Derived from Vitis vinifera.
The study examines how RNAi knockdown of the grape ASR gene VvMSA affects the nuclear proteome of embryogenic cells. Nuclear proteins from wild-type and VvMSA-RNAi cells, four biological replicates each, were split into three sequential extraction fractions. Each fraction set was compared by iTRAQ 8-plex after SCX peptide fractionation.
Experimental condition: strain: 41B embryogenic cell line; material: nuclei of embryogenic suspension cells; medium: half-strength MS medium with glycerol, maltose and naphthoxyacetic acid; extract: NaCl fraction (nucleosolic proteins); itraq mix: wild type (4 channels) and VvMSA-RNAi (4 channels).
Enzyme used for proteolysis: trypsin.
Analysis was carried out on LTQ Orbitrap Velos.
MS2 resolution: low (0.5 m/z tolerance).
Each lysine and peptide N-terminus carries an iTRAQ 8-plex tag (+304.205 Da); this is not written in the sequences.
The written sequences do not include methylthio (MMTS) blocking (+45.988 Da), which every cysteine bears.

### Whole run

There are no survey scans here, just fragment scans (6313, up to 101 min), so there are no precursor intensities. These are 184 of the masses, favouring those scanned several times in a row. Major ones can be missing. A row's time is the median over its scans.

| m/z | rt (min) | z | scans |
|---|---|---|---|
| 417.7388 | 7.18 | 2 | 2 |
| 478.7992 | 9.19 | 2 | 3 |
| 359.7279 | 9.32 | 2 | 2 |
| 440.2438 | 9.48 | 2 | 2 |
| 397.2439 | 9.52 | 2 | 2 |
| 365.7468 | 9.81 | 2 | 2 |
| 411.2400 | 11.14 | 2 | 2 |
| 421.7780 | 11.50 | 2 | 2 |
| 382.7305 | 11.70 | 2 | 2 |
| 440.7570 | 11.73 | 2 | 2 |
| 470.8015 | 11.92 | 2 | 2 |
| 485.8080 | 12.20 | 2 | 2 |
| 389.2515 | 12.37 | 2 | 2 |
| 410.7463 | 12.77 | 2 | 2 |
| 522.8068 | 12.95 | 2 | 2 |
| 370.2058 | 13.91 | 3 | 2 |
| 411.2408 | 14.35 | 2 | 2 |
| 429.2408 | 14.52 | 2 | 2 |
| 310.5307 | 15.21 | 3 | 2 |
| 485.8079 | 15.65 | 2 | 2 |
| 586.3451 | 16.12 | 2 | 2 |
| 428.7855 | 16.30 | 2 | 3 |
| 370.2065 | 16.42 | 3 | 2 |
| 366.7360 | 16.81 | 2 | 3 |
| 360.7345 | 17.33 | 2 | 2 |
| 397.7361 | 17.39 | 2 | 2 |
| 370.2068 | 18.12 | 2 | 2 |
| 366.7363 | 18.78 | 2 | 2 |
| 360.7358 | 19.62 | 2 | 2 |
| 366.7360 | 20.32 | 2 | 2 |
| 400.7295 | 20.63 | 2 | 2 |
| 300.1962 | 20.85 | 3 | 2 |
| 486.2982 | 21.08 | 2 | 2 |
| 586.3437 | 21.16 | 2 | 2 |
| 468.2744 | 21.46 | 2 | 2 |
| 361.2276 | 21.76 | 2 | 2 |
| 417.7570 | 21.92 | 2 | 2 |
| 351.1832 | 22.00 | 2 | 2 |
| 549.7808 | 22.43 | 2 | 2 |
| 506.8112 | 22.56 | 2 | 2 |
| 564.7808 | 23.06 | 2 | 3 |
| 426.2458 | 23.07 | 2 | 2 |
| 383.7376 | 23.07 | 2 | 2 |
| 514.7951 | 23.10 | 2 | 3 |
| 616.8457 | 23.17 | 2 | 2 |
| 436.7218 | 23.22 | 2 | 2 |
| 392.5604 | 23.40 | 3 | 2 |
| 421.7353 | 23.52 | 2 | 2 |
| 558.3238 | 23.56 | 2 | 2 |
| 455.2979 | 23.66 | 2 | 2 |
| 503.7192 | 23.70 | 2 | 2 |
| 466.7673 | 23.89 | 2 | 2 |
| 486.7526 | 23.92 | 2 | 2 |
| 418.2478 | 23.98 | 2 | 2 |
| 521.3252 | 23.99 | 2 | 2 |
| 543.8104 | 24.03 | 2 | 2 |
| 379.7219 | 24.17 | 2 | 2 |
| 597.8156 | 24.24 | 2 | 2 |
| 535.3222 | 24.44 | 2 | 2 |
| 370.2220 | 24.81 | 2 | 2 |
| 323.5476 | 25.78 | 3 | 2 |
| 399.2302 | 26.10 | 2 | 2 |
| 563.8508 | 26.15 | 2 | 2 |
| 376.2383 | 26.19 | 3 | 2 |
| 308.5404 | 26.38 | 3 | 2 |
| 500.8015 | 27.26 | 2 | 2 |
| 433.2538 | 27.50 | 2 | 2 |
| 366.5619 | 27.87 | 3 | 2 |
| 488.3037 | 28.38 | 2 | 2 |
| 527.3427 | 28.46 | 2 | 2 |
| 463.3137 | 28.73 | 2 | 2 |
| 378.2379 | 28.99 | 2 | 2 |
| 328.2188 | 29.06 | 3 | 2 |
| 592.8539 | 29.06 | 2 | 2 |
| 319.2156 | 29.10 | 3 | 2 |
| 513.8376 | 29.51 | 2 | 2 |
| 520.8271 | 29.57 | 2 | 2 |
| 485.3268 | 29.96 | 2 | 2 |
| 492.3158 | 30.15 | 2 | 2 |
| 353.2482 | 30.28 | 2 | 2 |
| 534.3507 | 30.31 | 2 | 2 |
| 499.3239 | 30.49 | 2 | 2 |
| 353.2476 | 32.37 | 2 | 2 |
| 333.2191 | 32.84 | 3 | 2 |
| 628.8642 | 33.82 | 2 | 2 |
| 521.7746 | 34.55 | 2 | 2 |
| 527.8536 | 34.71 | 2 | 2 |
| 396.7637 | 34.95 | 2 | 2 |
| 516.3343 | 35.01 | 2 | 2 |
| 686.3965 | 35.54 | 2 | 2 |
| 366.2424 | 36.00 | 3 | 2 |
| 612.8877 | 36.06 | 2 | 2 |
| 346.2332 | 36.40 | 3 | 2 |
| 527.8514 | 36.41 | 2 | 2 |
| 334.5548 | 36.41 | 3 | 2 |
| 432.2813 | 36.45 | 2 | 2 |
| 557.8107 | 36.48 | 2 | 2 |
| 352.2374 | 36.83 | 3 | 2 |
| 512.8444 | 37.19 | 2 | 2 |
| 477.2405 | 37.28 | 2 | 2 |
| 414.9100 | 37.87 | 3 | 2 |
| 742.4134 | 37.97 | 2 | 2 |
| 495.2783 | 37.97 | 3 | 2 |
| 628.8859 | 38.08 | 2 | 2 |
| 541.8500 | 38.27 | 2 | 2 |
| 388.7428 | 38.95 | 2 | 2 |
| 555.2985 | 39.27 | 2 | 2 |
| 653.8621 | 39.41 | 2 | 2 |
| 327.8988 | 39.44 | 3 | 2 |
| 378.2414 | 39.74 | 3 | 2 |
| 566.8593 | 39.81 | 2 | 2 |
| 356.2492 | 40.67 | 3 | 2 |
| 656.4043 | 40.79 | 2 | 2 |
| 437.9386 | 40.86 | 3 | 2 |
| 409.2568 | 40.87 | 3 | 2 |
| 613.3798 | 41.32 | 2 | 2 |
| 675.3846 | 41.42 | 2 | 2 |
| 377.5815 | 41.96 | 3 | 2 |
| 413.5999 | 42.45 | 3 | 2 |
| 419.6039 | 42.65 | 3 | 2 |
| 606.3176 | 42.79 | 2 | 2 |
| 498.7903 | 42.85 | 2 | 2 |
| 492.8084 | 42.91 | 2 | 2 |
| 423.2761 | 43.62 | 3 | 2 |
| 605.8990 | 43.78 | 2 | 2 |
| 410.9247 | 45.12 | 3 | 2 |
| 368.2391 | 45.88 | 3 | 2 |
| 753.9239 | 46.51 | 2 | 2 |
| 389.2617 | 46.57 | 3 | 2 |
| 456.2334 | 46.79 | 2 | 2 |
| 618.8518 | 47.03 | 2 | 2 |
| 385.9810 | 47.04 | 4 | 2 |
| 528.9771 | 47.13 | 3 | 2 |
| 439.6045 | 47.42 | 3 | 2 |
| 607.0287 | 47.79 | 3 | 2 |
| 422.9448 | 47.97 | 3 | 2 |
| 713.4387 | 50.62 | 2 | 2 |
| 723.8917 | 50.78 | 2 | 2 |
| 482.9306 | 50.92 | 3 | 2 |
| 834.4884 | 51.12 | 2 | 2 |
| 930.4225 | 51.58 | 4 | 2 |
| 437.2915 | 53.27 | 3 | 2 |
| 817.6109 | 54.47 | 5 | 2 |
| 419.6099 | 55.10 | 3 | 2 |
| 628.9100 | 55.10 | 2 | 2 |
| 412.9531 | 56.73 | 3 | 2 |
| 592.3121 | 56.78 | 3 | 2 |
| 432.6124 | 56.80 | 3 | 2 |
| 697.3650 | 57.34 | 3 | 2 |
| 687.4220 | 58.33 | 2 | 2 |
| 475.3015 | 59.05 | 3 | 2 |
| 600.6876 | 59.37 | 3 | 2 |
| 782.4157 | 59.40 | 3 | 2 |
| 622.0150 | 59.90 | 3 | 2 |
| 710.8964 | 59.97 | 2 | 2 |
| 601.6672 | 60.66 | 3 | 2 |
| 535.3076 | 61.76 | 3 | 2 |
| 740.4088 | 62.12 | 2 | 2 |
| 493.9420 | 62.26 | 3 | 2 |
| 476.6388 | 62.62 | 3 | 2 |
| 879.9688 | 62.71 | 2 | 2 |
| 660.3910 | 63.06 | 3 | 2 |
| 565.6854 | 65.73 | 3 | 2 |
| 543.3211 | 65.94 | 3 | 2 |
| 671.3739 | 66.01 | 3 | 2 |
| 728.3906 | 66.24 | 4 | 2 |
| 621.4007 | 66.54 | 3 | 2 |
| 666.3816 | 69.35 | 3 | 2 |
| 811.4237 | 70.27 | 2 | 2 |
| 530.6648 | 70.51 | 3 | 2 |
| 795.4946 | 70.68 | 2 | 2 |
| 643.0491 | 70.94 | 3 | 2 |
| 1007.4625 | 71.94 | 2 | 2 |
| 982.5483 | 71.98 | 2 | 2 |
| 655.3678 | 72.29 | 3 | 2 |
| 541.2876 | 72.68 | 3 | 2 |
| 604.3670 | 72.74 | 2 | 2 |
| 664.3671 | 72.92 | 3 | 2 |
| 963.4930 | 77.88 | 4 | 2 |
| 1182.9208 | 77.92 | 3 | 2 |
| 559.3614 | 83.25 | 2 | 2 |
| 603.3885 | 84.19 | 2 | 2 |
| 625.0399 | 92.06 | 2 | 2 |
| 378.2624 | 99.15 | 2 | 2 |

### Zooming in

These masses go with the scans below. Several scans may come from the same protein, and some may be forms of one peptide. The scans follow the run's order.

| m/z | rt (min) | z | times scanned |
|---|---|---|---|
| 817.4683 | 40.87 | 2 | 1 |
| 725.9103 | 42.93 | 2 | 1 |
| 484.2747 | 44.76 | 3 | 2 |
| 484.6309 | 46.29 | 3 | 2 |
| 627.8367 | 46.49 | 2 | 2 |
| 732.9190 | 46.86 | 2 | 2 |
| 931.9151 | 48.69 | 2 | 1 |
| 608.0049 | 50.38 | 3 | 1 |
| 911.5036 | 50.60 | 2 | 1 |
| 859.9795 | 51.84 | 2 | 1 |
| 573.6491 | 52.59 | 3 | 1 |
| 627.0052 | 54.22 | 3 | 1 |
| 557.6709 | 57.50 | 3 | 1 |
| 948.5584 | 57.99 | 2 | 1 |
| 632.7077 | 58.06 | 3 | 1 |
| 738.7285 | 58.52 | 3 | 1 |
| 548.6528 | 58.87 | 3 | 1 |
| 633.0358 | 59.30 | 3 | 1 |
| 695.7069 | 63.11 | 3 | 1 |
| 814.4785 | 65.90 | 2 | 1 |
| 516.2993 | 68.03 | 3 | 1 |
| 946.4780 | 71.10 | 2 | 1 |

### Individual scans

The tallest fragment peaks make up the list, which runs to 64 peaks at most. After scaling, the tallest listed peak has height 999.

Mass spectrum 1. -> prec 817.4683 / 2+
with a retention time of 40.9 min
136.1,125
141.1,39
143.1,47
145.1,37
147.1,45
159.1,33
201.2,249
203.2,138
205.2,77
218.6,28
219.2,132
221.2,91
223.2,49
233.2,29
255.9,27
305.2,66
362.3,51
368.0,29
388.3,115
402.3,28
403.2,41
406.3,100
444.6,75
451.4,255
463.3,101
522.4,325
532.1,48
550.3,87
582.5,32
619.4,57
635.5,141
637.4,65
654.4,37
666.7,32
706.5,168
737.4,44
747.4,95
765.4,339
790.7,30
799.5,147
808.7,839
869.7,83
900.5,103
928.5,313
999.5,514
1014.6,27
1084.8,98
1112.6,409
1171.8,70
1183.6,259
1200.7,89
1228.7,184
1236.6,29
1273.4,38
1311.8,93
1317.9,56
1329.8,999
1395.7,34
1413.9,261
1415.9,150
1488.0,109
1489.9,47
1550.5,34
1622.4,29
Identified fragments: 136.1 immonium Y, 406.3 b1, 451.4 y1, 463.3 b2, 522.4 y2 or a3, 550.3 b3, 619.4 b4-H2O, 635.5 y3, 637.4 b4, 706.5 y4, 737.4 a5, 747.4 b5-H2O, 765.4 b5, 808.7 prec-H2O^2+, 869.7 y5, 900.5 a6, 928.5 b6, 999.5 b7, 1084.8 y7, 1112.6 b8, 1171.8 y8, 1183.6 b9, 1228.7 y9
Proposed peptide: TGSSQYAIAK
Est. probability: 99%
Protein: Histone H1.2 (VvCHDp000133_2, A0A438KH42)

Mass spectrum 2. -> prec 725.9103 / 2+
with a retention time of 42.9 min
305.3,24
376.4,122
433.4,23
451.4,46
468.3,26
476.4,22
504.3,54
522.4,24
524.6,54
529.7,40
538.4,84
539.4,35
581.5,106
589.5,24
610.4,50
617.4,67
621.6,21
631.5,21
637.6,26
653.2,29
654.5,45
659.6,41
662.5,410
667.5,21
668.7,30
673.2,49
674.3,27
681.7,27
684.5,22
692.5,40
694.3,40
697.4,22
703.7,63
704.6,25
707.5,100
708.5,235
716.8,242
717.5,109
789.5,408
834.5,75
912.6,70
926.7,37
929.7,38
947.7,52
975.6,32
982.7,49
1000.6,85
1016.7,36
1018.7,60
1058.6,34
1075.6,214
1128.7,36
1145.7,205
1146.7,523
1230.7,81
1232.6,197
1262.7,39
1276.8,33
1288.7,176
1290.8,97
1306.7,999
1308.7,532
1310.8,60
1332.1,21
Identified fragments: 376.4 b1, 433.4 b2, 504.3 b3, 538.4 y11^2+, 589.5 a4, 617.4 b4, 662.5 y6, 716.8 prec-H2O^2+, 789.5 b6, 834.5 y8, 929.7 y9-H2O, 975.6 b8, 1000.6 y10-H2O, 1018.7 y10, 1075.6 y11, 1276.8 b11
Proposed peptide: AGALGDSVTVTR
Est. probability: 99%
Protein: Large ribosomal subunit protein eL22 (VitviT2T_020912, A0ABY9D725)

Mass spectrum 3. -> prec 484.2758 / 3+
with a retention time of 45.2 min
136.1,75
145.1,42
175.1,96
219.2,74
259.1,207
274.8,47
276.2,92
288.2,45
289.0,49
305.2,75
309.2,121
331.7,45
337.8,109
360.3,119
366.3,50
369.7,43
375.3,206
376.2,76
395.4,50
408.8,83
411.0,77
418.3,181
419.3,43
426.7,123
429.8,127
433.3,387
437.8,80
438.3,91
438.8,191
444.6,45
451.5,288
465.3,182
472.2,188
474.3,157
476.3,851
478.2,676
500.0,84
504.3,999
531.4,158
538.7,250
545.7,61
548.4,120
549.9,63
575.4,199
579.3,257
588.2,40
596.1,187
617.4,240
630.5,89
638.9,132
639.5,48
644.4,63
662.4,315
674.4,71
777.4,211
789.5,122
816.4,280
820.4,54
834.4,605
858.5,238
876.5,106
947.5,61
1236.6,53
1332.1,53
Same neutral mass as scan 2, at another charge, but 2 min later. Shared peaks include scan 2's b2, b3, b4, b6, y6 and y8.
Identified fragments: 175.1 y1, 259.1 y2-NH3, 276.2 y2, 288.2 y5^2+, 309.2 b4^2+, 331.7 y6^2+, 337.8 b5^2+, 375.3 y3, 395.4 b6^2+, 408.8 y8-H2O^2+, 429.8 b7-H2O^2+, 433.3 b2, 438.8 b7^2+, 465.3 y9-H2O^2+, 474.3 y9^2+, 476.3 y4, 478.2 prec-H2O^3+, 504.3 b3, 538.7 b9^2+ or y11^2+, 575.4 y5, 579.3 b10-H2O^2+, 617.4 b4, 638.9 b11^2+, 644.4 y6-H2O, 662.4 y6, 674.4 b5, 777.4 y7, 789.5 b6, 816.4 y8-H2O, 834.4 y8, 858.5 b7-H2O, 876.5 b7, 947.5 y9
Proposed peptide: AGALGDSVTVTR
Est. probability: 99%
Protein: Large ribosomal subunit protein eL22 (VitviT2T_020912, A0ABY9D725)

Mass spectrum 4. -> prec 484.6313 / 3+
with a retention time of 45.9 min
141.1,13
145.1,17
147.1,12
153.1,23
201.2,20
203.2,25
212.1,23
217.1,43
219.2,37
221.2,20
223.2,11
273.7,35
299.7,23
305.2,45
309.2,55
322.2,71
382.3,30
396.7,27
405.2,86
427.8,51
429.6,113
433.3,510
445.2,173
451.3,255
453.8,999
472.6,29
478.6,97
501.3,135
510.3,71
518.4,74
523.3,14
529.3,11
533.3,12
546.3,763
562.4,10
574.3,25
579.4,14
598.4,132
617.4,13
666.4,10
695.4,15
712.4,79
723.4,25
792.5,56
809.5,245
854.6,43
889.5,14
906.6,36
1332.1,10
Identified fragments: 273.7 b2^2+, 299.7 y2^2+, 322.2 b3^2+, 405.2 a1 or y4^2+, 427.8 b5^2+, 433.3 b1, 445.2 y5-NH3^2+ or y5-H2O^2+, 451.3 y1, 453.8 y5^2+, 478.6 prec-H2O^3+, 501.3 b6^2+, 510.3 y6^2+, 518.4 a2, 546.3 b2, 598.4 y2, 712.4 y3, 723.4 b4-NH3, 792.5 y4-NH3, 809.5 y4, 854.6 b5, 906.6 y5
Proposed peptide: QLPPNFK
Est. probability: 98%
Protein: Histone H1.2 (VvCHDp000133_2, A0A438KH42)

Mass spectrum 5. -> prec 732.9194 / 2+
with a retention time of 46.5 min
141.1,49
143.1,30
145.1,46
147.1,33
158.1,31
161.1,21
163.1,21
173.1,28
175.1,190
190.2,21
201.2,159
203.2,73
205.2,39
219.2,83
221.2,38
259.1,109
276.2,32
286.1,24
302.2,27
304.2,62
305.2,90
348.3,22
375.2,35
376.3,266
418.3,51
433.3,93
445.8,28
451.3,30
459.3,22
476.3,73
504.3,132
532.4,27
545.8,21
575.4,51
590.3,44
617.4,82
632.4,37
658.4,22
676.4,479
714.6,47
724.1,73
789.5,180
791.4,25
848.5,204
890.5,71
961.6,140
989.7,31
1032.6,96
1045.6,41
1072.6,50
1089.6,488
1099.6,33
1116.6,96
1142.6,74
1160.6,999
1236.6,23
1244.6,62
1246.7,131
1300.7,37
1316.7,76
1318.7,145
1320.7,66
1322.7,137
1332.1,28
Identified fragments: 158.1 y1-NH3, 175.1 y1, 259.1 y2-NH3, 276.2 y2, 348.3 a1, 375.2 y3, 376.3 b1, 433.3 b2, 459.3 y4-NH3, 504.3 b3, 575.4 y5, 617.4 b4, 658.4 y6-H2O, 676.4 y6, 724.1 prec-H2O^2+, 789.5 b6, 791.4 y7, 848.5 y8, 890.5 b7, 961.6 y9, 989.7 b8, 1032.6 y10, 1089.6 y11
Proposed peptide: AGALGDTVTVTR
Est. probability: 99%
Protein: a variant or close relative of Large ribosomal subunit protein eL22 (VitviT2T_020912, A0ABY9D725)

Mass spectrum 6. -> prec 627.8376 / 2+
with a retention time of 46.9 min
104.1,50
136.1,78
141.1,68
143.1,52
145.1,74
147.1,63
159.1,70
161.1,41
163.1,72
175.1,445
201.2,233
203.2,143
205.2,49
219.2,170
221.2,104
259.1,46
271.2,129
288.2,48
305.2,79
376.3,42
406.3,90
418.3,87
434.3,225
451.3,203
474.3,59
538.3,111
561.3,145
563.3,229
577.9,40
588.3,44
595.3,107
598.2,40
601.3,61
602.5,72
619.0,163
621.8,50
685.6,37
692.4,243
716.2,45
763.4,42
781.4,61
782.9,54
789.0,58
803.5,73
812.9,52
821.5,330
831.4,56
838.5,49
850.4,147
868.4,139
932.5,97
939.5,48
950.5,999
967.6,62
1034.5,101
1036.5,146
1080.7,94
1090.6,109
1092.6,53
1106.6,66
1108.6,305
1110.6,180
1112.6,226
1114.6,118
Identified fragments: 104.1 immonium M, 175.1 y1, 271.2 y2-NH3, 288.2 y2, 406.3 a1, 434.3 b1, 474.3 y4, 561.3 y5, 563.3 b2, 619.0 prec-H2O^2+, 692.4 y6, 763.4 b4-H2O, 781.4 b4, 803.5 y7-H2O, 821.5 y7, 850.4 b5-H2O, 868.4 b5, 939.5 a6, 950.5 b6-NH3, 967.6 b6, 1080.7 b7
Proposed peptide: EEMSSVLR
Est. probability: 99%
Protein: 60S ribosomal protein L36 (VitviT2T_023908, A0ABY9DFZ4)

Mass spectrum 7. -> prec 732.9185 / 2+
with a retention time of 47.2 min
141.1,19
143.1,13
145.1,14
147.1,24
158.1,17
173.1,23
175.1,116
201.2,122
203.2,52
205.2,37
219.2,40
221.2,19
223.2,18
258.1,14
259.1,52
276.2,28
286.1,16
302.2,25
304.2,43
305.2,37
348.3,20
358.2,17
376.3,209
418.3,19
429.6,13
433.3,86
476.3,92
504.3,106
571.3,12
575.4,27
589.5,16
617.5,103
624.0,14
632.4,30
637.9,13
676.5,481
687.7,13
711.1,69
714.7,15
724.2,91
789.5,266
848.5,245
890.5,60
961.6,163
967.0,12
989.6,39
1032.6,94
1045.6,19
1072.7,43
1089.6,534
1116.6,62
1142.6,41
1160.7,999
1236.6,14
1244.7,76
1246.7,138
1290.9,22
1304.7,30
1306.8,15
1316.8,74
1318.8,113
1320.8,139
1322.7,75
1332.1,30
The same precursor as scan 5. The peaks in common include that scan's y1, y2, y5, y6, y8, y9, y10 and y11.
Identified fragments: 175.1 y1, 259.1 y2-NH3, 276.2 y2, 348.3 a1, 376.3 b1, 433.3 b2, 476.3 y4, 504.3 b3, 575.4 y5, 617.5 b4, 676.5 y6, 724.2 prec-H2O^2+, 789.5 b6, 848.5 y8, 890.5 b7, 961.6 y9, 989.6 b8, 1032.6 y10, 1089.6 y11, 1290.9 b11
Proposed peptide: AGALGDTVTVTR
Est. probability: 99%
Protein: a variant or close relative of Large ribosomal subunit protein eL22 (VitviT2T_020912, A0ABY9D725)

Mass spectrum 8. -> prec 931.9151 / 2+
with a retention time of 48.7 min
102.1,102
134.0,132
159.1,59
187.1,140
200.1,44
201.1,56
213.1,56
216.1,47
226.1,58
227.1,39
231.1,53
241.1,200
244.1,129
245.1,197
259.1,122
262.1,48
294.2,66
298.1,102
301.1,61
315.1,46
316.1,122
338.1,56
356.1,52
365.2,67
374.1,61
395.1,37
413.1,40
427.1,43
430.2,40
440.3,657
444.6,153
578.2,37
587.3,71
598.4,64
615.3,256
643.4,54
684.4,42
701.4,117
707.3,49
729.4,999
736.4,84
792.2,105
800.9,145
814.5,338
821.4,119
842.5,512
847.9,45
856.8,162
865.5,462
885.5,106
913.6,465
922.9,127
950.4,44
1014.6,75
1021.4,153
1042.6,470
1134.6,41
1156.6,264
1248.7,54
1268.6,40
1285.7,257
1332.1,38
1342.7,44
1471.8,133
Identified fragments: 134.0 y1, 245.1 y2-H2O, 374.1 y3-H2O, 440.3 a1, 578.2 y5, 587.3 a2, 598.4 b2-NH3, 615.3 b2, 701.4 a3, 707.3 y6, 729.4 b3, 814.5 a4, 821.4 y7, 842.5 b4, 885.5 a5, 913.6 b5, 922.9 prec-H2O^2+, 950.4 y8, 1014.6 a6, 1021.4 y9, 1042.6 b6, 1134.6 y10, 1156.6 b7, 1248.7 y11, 1268.6 b8-NH3, 1285.7 b8, 1342.7 b9, 1471.8 b10
Proposed peptide: YFNIAENEGEEED
Est. probability: 99%
Protein: Large ribosomal subunit protein eL22 (VitviT2T_020912, A0ABY9D725)

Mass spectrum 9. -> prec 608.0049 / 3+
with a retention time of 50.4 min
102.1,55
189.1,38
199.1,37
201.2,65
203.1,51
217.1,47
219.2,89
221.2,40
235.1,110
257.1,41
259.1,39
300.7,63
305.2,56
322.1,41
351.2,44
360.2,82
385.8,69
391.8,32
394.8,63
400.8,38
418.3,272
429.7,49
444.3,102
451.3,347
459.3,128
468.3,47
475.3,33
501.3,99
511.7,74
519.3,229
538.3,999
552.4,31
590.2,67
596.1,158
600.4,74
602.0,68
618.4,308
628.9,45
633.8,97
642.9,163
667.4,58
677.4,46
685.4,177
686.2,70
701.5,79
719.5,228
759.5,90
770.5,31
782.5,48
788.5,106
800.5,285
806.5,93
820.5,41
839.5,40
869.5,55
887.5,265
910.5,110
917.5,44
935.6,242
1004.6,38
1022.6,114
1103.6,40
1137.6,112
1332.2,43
Identified fragments: 360.2 b4^2+, 394.8 b5-H2O^2+, 400.8 y4^2+, 418.3 b1, 444.3 y5^2+, 451.3 y1, 459.3 b6-H2O^2+, 468.3 b6^2+, 501.3 b2-H2O, 511.7 b7^2+, 519.3 b2, 538.3 y2, 552.4 y7^2+, 600.4 b3-H2O, 618.4 b3, 633.8 b9-H2O^2+, 642.9 b9^2+, 667.4 y3-H2O, 677.4 b10-H2O^2+, 685.4 y3, 686.2 y3 iso1, 701.5 b4-H2O, 719.5 b4, 782.5 y4-H2O, 788.5 b5-H2O, 800.5 y4, 806.5 b5, 869.5 y5-H2O, 887.5 y5, 917.5 b6-H2O, 935.6 b6, 1004.6 b7-H2O, 1022.6 b7, 1103.6 y7, 1137.6 b8
Proposed peptide: ITVTSESN(+0.98)FSK
Est. probability: 99%
Protein: a variant or close relative of Large ribosomal subunit protein eL22 (VitviT2T_020912, A0ABY9D725)

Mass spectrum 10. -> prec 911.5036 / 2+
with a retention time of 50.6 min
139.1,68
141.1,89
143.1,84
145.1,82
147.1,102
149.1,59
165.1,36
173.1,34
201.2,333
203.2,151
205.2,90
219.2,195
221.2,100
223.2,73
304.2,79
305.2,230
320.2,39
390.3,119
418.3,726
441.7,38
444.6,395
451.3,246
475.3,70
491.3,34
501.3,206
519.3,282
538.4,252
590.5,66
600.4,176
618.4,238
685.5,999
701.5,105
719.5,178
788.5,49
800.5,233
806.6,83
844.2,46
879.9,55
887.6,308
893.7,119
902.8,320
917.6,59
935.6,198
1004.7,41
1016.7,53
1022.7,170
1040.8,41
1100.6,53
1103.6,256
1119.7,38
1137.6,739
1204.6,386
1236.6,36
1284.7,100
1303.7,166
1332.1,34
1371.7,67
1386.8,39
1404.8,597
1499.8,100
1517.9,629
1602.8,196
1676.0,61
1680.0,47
The same neutral mass as scan 9, at another charge and at about the same time. The peaks in common include scan 9's b8, y1, y2, y3, y4, y5, y5^2+ and y7.
Identified fragments: 390.3 a1, 418.3 b1, 444.6 y5^2+, 451.3 y1, 491.3 a2, 501.3 b2-H2O, 519.3 b2, 538.4 y2, 590.5 a3, 600.4 b3-H2O, 618.4 b3, 685.5 y3, 701.5 b4-H2O, 719.5 b4, 788.5 b5-H2O, 800.5 y4, 806.6 b5, 887.6 y5, 902.8 prec-H2O^2+, 917.6 b6-H2O, 935.6 b6, 1004.7 b7-H2O, 1016.7 y6, 1022.7 b7, 1103.6 y7, 1119.7 b8-H2O, 1137.6 b8, 1204.6 y8, 1284.7 b9, 1303.7 y9, 1371.7 b10, 1386.8 y10-H2O, 1404.8 y10
Proposed peptide: ITVTSESN(+0.98)FSK
Est. probability: 99%
Protein: a variant or close relative of Large ribosomal subunit protein eL22 (VitviT2T_020912, A0ABY9D725)

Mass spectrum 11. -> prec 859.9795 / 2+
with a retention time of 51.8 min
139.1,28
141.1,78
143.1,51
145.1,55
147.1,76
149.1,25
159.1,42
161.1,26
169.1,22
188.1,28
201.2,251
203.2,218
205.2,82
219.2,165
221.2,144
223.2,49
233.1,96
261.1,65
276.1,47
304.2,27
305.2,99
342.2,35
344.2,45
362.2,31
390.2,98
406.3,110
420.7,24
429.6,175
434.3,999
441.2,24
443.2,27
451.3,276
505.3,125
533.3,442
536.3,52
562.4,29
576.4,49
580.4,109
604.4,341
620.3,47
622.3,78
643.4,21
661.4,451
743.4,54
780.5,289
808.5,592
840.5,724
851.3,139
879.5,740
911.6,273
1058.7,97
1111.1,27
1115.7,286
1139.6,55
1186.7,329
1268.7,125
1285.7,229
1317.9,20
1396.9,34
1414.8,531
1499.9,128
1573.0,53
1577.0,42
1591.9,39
Identified fragments: 406.3 a1, 434.3 b1, 451.3 y1, 505.3 a2, 533.3 b2, 562.4 y2-H2O, 576.4 a3, 580.4 y2, 604.4 b3, 661.4 b4, 743.4 y3, 780.5 a5, 808.5 b5, 840.5 y4, 851.3 prec-H2O^2+, 879.5 b6, 911.6 y5, 1058.7 y6, 1115.7 y7, 1139.6 b8, 1186.7 y8, 1268.7 b9, 1285.7 y9
Proposed peptide: EVAGFAPYEK
Est. probability: 99%
Protein: 60S ribosomal protein L36 (VitviT2T_023908, A0ABY9DFZ4)

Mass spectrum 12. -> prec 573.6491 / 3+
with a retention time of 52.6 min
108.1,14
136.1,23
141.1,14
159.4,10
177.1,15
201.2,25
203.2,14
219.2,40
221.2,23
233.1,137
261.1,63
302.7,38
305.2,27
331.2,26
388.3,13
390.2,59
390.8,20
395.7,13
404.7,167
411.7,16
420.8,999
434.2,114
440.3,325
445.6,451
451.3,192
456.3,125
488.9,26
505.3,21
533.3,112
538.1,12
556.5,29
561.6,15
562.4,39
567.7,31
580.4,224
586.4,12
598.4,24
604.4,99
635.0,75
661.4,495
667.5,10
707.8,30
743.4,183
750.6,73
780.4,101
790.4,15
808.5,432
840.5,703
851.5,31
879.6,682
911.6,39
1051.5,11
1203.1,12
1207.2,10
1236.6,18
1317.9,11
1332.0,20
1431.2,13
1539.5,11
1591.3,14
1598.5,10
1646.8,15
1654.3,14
The same neutral mass as scan 11, in a different charge state. The peaks in common include that scan's b4, b5, b6, y1, y2, y3, y4 and y5.
Identified fragments: 136.1 immonium Y, 302.7 b3^2+, 331.2 b4^2+, 404.7 b5^2+, 420.8 y4^2+, 434.2 b1, 440.3 b6^2+, 451.3 y1, 456.3 y5^2+, 488.9 b7^2+, 505.3 a2, 533.3 b2, 562.4 y2-H2O, 567.7 prec-H2O^3+, 580.4 y2, 604.4 b3, 661.4 b4, 743.4 y3, 780.4 a5, 808.5 b5, 840.5 y4, 851.5 a6, 879.6 b6, 911.6 y5
Proposed peptide: EVAGFAPYEK
Est. probability: 90%
Protein: 60S ribosomal protein L36 (VitviT2T_023908, A0ABY9DFZ4)

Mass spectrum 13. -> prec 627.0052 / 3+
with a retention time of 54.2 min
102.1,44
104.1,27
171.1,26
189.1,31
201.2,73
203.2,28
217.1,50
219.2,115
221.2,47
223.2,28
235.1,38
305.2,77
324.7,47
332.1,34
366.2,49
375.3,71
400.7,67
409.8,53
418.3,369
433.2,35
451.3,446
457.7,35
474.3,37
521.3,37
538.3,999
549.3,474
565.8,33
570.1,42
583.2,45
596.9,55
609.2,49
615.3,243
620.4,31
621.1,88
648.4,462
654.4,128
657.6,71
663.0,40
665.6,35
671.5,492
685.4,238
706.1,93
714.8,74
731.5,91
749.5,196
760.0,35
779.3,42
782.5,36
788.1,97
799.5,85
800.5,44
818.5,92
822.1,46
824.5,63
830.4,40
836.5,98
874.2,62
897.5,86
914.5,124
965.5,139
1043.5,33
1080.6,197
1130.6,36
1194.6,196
Identified fragments: 104.1 immonium M, 409.8 b5-H2O^2+, 418.3 b1, 451.3 y1, 457.7 y5^2+, 474.3 b6-H2O^2+, 538.3 y2, 549.3 b2, 565.8 y7^2+, 620.4 a3, 621.1 prec-H2O^3+, 648.4 b3, 671.5 b9^2+, 685.4 y3, 706.1 b10-H2O^2+, 714.8 b10^2+, 731.5 y10^2+ or b4-H2O, 749.5 b4, 782.5 y4-NH3, 799.5 y4, 800.5 y4 iso1, 818.5 b5-H2O, 836.5 b5, 897.5 y5-NH3, 914.5 y5, 965.5 b6, 1043.5 y6, 1080.6 b7, 1130.6 y7, 1194.6 b8
Proposed peptide: IMVTSEN(+0.98)NFSK
Est. probability: 85%
Next best: IMVTSENN(+0.98)FSK, probability 10%
Protein: Large ribosomal subunit protein eL22 (VitviT2T_020912, A0ABY9D725)

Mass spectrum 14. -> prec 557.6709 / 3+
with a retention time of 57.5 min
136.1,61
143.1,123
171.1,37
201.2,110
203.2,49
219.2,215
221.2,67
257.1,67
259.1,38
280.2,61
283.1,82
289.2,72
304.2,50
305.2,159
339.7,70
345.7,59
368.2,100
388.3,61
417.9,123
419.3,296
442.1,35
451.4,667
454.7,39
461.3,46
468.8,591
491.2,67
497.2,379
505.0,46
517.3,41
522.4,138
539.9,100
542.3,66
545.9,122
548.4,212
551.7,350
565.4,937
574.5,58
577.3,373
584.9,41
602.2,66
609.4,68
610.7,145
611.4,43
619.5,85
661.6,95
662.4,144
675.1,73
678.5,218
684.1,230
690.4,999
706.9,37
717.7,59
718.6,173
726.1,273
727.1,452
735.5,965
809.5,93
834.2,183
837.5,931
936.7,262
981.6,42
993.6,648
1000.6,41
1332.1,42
Identified fragments: 283.1 y2^2+, 339.7 y3^2+, 368.2 y4^2+, 417.9 y5^2+, 419.3 b1, 451.4 y1, 468.8 b6^2+, 491.2 y6^2+, 497.2 b7^2+, 551.7 prec-H2O^3+, 565.4 y2, 577.3 b3, 610.7 b9^2+, 662.4 a4, 678.5 y3, 690.4 b4, 718.6 y4-NH3, 735.5 y4, 809.5 a5, 837.5 b5, 936.7 b6, 981.6 y6, 993.6 b7
Proposed peptide: NTGLFVGLNK
Est. probability: 99%
Protein: 60S ribosomal protein L36 (VitviT2T_023908, A0ABY9DFZ4)

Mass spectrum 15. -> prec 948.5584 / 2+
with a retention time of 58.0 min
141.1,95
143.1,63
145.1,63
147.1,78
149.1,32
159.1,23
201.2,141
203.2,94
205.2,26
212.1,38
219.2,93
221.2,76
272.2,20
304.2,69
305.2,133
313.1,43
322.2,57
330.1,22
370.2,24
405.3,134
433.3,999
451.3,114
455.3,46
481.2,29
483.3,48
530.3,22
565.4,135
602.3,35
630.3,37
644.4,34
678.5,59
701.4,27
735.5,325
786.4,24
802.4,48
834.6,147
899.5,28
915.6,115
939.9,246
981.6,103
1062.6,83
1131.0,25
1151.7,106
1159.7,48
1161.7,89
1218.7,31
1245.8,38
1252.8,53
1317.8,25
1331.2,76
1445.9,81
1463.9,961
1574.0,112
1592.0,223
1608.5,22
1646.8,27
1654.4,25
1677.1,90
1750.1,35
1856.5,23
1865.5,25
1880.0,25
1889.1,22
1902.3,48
Against scan 14, the neutral mass is about 225.11 Da heavier. The peaks in common include that scan's y1, y2, y3, y4 and y6. Shifted by that mass: that scan's b1 to 644.4 (b3 here), b3 to 802.4 (b5 here), b4 to 915.6 (b6 here), b5 to 1062.6 (b7 here), b6 to 1161.7 (b8 here).
Identified fragments: 405.3 a1, 433.3 b1, 451.3 y1, 530.3 b2, 565.4 y2, 644.4 b3, 678.5 y3, 735.5 y4, 802.4 b5, 834.6 y5, 915.6 b6, 981.6 y6, 1062.6 b7, 1151.7 y8, 1161.7 b8, 1218.7 b9, 1252.8 y9, 1445.9 b11 or y11-H2O, 1463.9 y11
Proposed peptide: QPNTGLFVGLNK
Est. probability: 99%
Protein: 60S ribosomal protein L36 (VitviT2T_023908, A0ABY9DFZ4)

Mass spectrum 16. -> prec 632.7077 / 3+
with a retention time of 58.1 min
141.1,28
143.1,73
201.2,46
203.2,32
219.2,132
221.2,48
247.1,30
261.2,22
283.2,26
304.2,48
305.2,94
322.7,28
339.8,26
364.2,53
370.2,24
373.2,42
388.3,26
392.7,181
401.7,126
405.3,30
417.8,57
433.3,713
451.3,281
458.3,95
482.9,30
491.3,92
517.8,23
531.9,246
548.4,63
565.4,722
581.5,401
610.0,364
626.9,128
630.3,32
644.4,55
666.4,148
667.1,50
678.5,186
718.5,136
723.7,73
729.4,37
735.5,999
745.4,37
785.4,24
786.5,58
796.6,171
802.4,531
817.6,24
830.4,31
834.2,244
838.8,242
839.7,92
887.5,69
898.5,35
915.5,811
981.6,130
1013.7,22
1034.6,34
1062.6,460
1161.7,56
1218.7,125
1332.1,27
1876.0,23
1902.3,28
Same neutral mass as scan 15, in a different charge state and at about the same time. Shared peaks include that scan's b7, b8, b9, y1, y2, y3, y4 and y6.
Identified fragments: 283.2 y2^2+, 322.7 b3^2+, 339.8 y3^2+, 373.2 b4^2+, 401.7 b5^2+, 405.3 a1, 417.8 y5^2+, 433.3 b1, 451.3 y1, 458.3 b6^2+, 491.3 y6^2+, 531.9 b7^2+, 565.4 y2, 581.5 b8^2+, 610.0 b9^2+, 644.4 b3, 666.4 b10^2+, 678.5 y3, 718.5 y4-NH3, 735.5 y4, 745.4 b4, 785.4 b5-NH3, 802.4 b5, 817.6 y5-NH3, 898.5 b6-NH3, 915.5 b6, 981.6 y6, 1062.6 b7, 1161.7 b8, 1218.7 b9
Proposed peptide: QPNTGLFVGLNK
Est. probability: 99%
Protein: 60S ribosomal protein L36 (VitviT2T_023908, A0ABY9DFZ4)

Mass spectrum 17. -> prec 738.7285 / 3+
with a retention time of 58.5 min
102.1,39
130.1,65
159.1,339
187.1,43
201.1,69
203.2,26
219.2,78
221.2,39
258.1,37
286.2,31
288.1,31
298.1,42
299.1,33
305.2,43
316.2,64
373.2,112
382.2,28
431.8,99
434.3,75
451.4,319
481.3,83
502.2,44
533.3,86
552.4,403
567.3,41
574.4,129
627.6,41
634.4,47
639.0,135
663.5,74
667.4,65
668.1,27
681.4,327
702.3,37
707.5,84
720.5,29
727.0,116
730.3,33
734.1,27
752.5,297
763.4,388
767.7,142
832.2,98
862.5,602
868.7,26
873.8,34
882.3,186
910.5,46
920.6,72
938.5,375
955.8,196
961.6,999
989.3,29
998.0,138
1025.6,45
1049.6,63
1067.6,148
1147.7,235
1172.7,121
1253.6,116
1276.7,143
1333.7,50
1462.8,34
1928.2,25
Identified fragments: 159.1 immonium W, 382.2 b4^2+, 431.8 b5^2+, 451.4 y1, 481.3 b6^2+, 533.3 b2, 552.4 y2, 574.4 b7^2+, 627.6 y8^2+, 634.4 b3, 639.0 b8^2+, 663.5 y3-H2O, 667.4 b9^2+, 681.4 y3, 752.5 y4, 763.4 b4, 767.7 b11^2+, 832.2 b12^2+, 862.5 b5, 882.3 b13^2+ or y13-H2O^2+, 920.6 y6-H2O, 938.5 y6, 961.6 b6, 1049.6 y7-H2O, 1067.6 y7, 1147.7 b7, 1253.6 y8, 1276.7 b8, 1333.7 b9, 1462.8 b10
Proposed peptide: EVTEVVWEGEAETK
Est. probability: 99%
Protein: DNA polymerase delta subunit 3 (VIT_19s0014g00990, F6H1W6)

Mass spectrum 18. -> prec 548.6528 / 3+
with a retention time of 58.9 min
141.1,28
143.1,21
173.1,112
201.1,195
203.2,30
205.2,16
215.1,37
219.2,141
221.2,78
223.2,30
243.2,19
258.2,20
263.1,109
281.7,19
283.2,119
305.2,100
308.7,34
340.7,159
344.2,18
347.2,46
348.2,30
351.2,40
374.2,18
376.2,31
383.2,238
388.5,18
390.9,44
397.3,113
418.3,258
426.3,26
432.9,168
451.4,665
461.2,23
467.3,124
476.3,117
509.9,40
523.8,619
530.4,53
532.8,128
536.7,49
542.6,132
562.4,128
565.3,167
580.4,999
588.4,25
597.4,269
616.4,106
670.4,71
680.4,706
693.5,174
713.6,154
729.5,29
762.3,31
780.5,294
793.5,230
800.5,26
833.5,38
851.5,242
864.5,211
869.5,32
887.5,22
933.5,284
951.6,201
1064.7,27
Identified fragments: 283.2 b2^2+, 340.7 b3^2+, 347.2 y3^2+, 390.9 y4^2+, 397.3 b4^2+, 418.3 b1, 426.3 y5^2+, 432.9 b5^2+, 451.4 y1, 467.3 b6-H2O^2+, 476.3 b6^2+, 523.8 b7-H2O^2+, 532.8 b7^2+, 542.6 prec-H2O^3+, 562.4 y2-H2O, 565.3 b2, 580.4 y2, 588.4 b8-H2O^2+, 597.4 b8^2+, 680.4 b3, 693.5 y3, 780.5 y4, 793.5 b4, 833.5 y5-H2O, 851.5 y5, 864.5 b5, 933.5 b6-H2O, 951.6 b6, 1064.7 b7
Proposed peptide: IM(+15.99)DIASLEK
Est. probability: 99%
Protein: Large ribosomal subunit protein eL22 (VitviT2T_020912, A0ABY9D725)

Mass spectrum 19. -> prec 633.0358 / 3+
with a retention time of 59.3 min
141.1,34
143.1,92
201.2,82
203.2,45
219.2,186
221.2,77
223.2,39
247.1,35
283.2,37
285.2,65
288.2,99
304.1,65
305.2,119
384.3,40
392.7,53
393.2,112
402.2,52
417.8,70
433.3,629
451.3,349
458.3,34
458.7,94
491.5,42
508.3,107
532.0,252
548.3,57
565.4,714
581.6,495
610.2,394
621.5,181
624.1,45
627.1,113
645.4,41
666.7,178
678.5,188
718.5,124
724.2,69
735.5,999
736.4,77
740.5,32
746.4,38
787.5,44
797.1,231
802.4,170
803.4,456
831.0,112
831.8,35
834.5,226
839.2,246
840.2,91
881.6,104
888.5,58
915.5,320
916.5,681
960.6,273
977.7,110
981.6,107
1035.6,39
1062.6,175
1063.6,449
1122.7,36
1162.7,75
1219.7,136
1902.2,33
Relative to scan 15, the neutral mass is about 0.98 Da heavier. The peaks in common include scan 15's b1, y1, y2, y3, y4, y5 and y6.
Identified fragments: 283.2 y2^2+, 402.2 b5^2+, 417.8 y5^2+, 433.3 b1, 451.3 y1, 458.7 b6^2+, 491.5 y6^2+, 565.4 y2, 581.6 b8^2+, 610.2 b9^2+, 645.4 b3, 666.7 b10^2+, 678.5 y3, 718.5 y4-NH3, 735.5 y4, 736.4 y4 iso1, 746.4 b4, 803.4 b5, 834.5 y5, 916.5 b6, 981.6 y6, 1063.6 b7, 1162.7 b8, 1219.7 b9
Proposed peptide: QPN(+0.98)TGLFVGLNK
Est. probability: 95%
Protein: 60S ribosomal protein L36 (VitviT2T_023908, A0ABY9DFZ4)

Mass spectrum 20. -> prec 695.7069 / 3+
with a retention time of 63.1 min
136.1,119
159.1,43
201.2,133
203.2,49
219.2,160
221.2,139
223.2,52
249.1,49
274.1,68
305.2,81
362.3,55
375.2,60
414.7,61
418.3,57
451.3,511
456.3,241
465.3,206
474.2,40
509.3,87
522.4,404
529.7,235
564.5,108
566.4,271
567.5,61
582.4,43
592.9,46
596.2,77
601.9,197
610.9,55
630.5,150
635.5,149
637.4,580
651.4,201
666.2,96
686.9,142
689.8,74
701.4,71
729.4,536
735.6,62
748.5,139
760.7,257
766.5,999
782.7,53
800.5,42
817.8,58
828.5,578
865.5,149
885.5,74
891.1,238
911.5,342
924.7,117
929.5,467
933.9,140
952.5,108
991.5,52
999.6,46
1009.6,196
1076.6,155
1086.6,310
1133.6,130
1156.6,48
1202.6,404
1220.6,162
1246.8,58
Identified fragments: 136.1 immonium Y, 362.3 b1, 414.7 b5^2+, 451.3 y1, 465.3 b6^2+, 509.3 b2, 522.4 y2, 529.7 b7-H2O^2+, 566.4 b3, 601.9 b9-H2O^2+, 610.9 b9^2+, 637.4 y3, 651.4 b10-H2O^2+, 689.8 prec-H2O^3+, 701.4 a4, 729.4 b4, 748.5 y4-H2O, 760.7 y11^2+, 766.5 y4, 782.7 b12^2+, 800.5 a5, 828.5 b5, 865.5 y5, 911.5 b6-H2O, 929.5 b6, 952.5 y6, 991.5 y7-H2O, 1009.6 y7, 1076.6 b7, 1133.6 b8, 1156.6 y8, 1202.6 b9-H2O, 1220.6 b9
Proposed peptide: GFGYVTFGSVEDAK
Est. probability: 99%
Protein: RRM domain-containing protein (VitviT2T_011035, A0ABY9CB85)

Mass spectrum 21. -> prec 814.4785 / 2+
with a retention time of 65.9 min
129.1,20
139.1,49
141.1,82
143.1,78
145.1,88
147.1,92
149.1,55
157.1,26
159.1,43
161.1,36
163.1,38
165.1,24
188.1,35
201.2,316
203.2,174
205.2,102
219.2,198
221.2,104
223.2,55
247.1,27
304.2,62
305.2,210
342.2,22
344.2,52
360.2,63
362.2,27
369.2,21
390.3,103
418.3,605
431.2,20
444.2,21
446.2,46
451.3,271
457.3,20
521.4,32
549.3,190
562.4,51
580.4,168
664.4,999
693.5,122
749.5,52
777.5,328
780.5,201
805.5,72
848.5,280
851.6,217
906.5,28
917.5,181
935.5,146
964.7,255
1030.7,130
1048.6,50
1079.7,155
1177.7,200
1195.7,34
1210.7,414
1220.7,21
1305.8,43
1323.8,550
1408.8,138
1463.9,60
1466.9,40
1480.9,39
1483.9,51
Compared with scan 18, this peptide measures about 15.99 Da lighter. Recurring here: scan 18's b1, y1, y2, y3, y4 and y5. Moved by the same mass: scan 18's b2 to 549.3, b3 to 664.4, b4 to 777.5, b5 to 848.5, b6 to 935.5.
Identified fragments: 390.3 a1, 418.3 b1, 451.3 y1, 521.4 a2, 549.3 b2, 562.4 y2-H2O, 580.4 y2, 664.4 b3, 693.5 y3, 749.5 a4, 777.5 b4, 780.5 y4, 805.5 prec-H2O^2+, 848.5 b5, 851.6 y5, 917.5 b6-H2O, 935.5 b6, 964.7 y6, 1030.7 b7-H2O, 1048.6 b7, 1079.7 y7, 1177.7 b8, 1210.7 y8
Proposed peptide: IMDIASLEK
Est. probability: 99%
Protein: Large ribosomal subunit protein eL22 (VitviT2T_020912, A0ABY9D725)

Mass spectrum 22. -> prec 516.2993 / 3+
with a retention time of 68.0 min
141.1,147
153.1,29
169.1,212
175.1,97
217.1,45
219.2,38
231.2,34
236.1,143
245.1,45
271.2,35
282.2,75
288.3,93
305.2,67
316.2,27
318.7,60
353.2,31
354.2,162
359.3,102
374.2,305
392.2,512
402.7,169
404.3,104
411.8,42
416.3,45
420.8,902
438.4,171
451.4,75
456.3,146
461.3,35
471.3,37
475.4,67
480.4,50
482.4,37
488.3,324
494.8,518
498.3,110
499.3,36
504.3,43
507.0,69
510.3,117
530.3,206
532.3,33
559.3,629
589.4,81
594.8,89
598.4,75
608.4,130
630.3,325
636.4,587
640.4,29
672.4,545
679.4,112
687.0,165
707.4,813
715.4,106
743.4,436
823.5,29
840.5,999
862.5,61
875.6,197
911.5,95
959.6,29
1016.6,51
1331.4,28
Identified fragments: 175.1 y1, 271.2 y2-NH3, 288.3 y2, 354.2 b4^2+, 359.3 y3, 392.2 b1, 402.7 b5^2+, 411.8 y8-H2O^2+, 420.8 y8^2+, 438.4 b6^2+, 456.3 y9^2+, 461.3 a2, 488.3 y4, 494.8 b7^2+, 510.3 prec-H2O^3+, 530.3 b8^2+ or y10^2+, 559.3 y5, 594.8 b9^2+, 608.4 a3, 630.3 b10^2+, 636.4 b3, 672.4 y6, 679.4 a4, 687.0 b11^2+, 707.4 b4, 743.4 y7, 823.5 y8-NH3, 840.5 y8, 875.6 b6, 911.5 y9
Proposed peptide: SPFAPALAEALR
Est. probability: 99%
Protein: Calcium homeostasis endoplasmic reticulum protein (CK203_031173, A0A438J0J5)

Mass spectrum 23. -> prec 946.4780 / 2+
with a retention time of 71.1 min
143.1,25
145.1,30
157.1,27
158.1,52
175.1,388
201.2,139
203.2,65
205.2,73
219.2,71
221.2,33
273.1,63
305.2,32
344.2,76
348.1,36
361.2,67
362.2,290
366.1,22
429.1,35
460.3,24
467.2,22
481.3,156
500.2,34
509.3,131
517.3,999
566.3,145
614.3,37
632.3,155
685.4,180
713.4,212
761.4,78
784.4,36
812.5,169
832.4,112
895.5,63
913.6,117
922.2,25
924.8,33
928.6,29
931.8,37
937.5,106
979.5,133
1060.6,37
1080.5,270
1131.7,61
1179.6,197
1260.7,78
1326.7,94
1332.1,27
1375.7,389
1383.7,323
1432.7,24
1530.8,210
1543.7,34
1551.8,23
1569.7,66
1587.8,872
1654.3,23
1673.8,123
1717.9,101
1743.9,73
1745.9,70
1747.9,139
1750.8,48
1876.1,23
Identified fragments: 157.1 y1-H2O, 158.1 y1-NH3, 175.1 y1, 273.1 y2-NH3, 344.2 y3-NH3, 361.2 y3, 362.2 b1, 460.3 y4, 481.3 a2, 500.2 y5-NH3, 509.3 b2, 517.3 y5, 566.3 b3, 614.3 y6-H2O, 632.3 y6, 685.4 a4, 713.4 b4, 761.4 y7, 784.4 a5, 812.5 b5, 832.4 y8, 895.5 b6-H2O, 913.6 b6, 937.5 prec-H2O^2+, 979.5 y9, 1060.6 b7, 1080.5 y10, 1131.7 b8, 1179.6 y11, 1260.7 b9, 1326.7 y12, 1375.7 b10, 1383.7 y13, 1432.7 b11, 1530.8 y14, 1717.9 b14
Proposed peptide: GFGFVTFAEDGVADR
Est. probability: 99%
Protein: RRM domain-containing protein (VitviT2T_011035, A0ABY9CB85)

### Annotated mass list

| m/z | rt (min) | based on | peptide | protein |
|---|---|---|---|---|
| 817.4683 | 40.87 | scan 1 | TGSSQYAIAK | Histone H1.2 (A0A438KH42) |
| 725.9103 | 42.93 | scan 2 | AGALGDSVTVTR | Large ribosomal subunit protein eL22 (A0ABY9D725) |
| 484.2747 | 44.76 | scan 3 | AGALGDSVTVTR | Large ribosomal subunit protein eL22 (A0ABY9D725) |
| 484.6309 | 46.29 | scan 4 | QLPPNFK | Histone H1.2 (A0A438KH42) |
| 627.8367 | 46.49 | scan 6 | EEMSSVLR | 60S ribosomal protein L36 (A0ABY9DFZ4) |
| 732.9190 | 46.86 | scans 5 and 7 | AGALGDTVTVTR | a variant or close relative of Large ribosomal subunit protein eL22 (A0ABY9D725) |
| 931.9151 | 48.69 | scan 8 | YFNIAENEGEEED | Large ribosomal subunit protein eL22 (A0ABY9D725) |
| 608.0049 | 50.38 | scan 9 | ITVTSESN(+0.98)FSK | a variant or close relative of Large ribosomal subunit protein eL22 (A0ABY9D725) |
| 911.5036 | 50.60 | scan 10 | ITVTSESN(+0.98)FSK | a variant or close relative of Large ribosomal subunit protein eL22 (A0ABY9D725) |
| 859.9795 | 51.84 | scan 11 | EVAGFAPYEK | 60S ribosomal protein L36 (A0ABY9DFZ4) |
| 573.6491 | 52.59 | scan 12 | EVAGFAPYEK | 60S ribosomal protein L36 (A0ABY9DFZ4) |
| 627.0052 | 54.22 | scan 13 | IMVTSEN(+0.98)NFSK (site uncertain) | Large ribosomal subunit protein eL22 (A0ABY9D725) |
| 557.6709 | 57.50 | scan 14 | NTGLFVGLNK | 60S ribosomal protein L36 (A0ABY9DFZ4) |
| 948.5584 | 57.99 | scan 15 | QPNTGLFVGLNK | 60S ribosomal protein L36 (A0ABY9DFZ4) |
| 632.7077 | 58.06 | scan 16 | QPNTGLFVGLNK | 60S ribosomal protein L36 (A0ABY9DFZ4) |
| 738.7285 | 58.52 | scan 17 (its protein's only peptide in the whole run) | EVTEVVWEGEAETK | DNA polymerase delta subunit 3 (F6H1W6) (rests on one peptide) |
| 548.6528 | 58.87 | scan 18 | IM(+15.99)DIASLEK | Large ribosomal subunit protein eL22 (A0ABY9D725) |
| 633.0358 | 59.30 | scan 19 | QPN(+0.98)TGLFVGLNK | 60S ribosomal protein L36 (A0ABY9DFZ4) |
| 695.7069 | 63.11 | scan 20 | GFGYVTFGSVEDAK | RRM domain-containing protein (A0ABY9CB85) |
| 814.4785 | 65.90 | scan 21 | IMDIASLEK | Large ribosomal subunit protein eL22 (A0ABY9D725) |
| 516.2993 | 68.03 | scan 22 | SPFAPALAEALR | Calcium homeostasis endoplasmic reticulum protein (A0A438J0J5) |
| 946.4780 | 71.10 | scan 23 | GFGFVTFAEDGVADR | RRM domain-containing protein (A0ABY9CB85) |

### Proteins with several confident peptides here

- Scans 1 and 4: 2 peptides of Histone H1.2 (VvCHDp000133_2, A0A438KH42). These scans cover residues 74-83 and 91-97 of its 275 residues.
- Scans 2, 3, 5, 7, 8, 9, 10, 13, 18 and 21: 6 peptides of Large ribosomal subunit protein eL22 (VitviT2T_020912, A0ABY9D725) or of its close relatives.
- Scans 6, 11, 12, 14, 15, 16 and 19: 4 peptides of 60S ribosomal protein L36 (VitviT2T_023908, A0ABY9DFZ4). These scans cover residues 303-314, 347-356 and 389-396 of its 408 residues.
- Scans 20 and 23: 2 peptides of RRM domain-containing protein (VitviT2T_011035, A0ABY9CB85). These scans cover residues 45-58 and 266-280 of its 359 residues.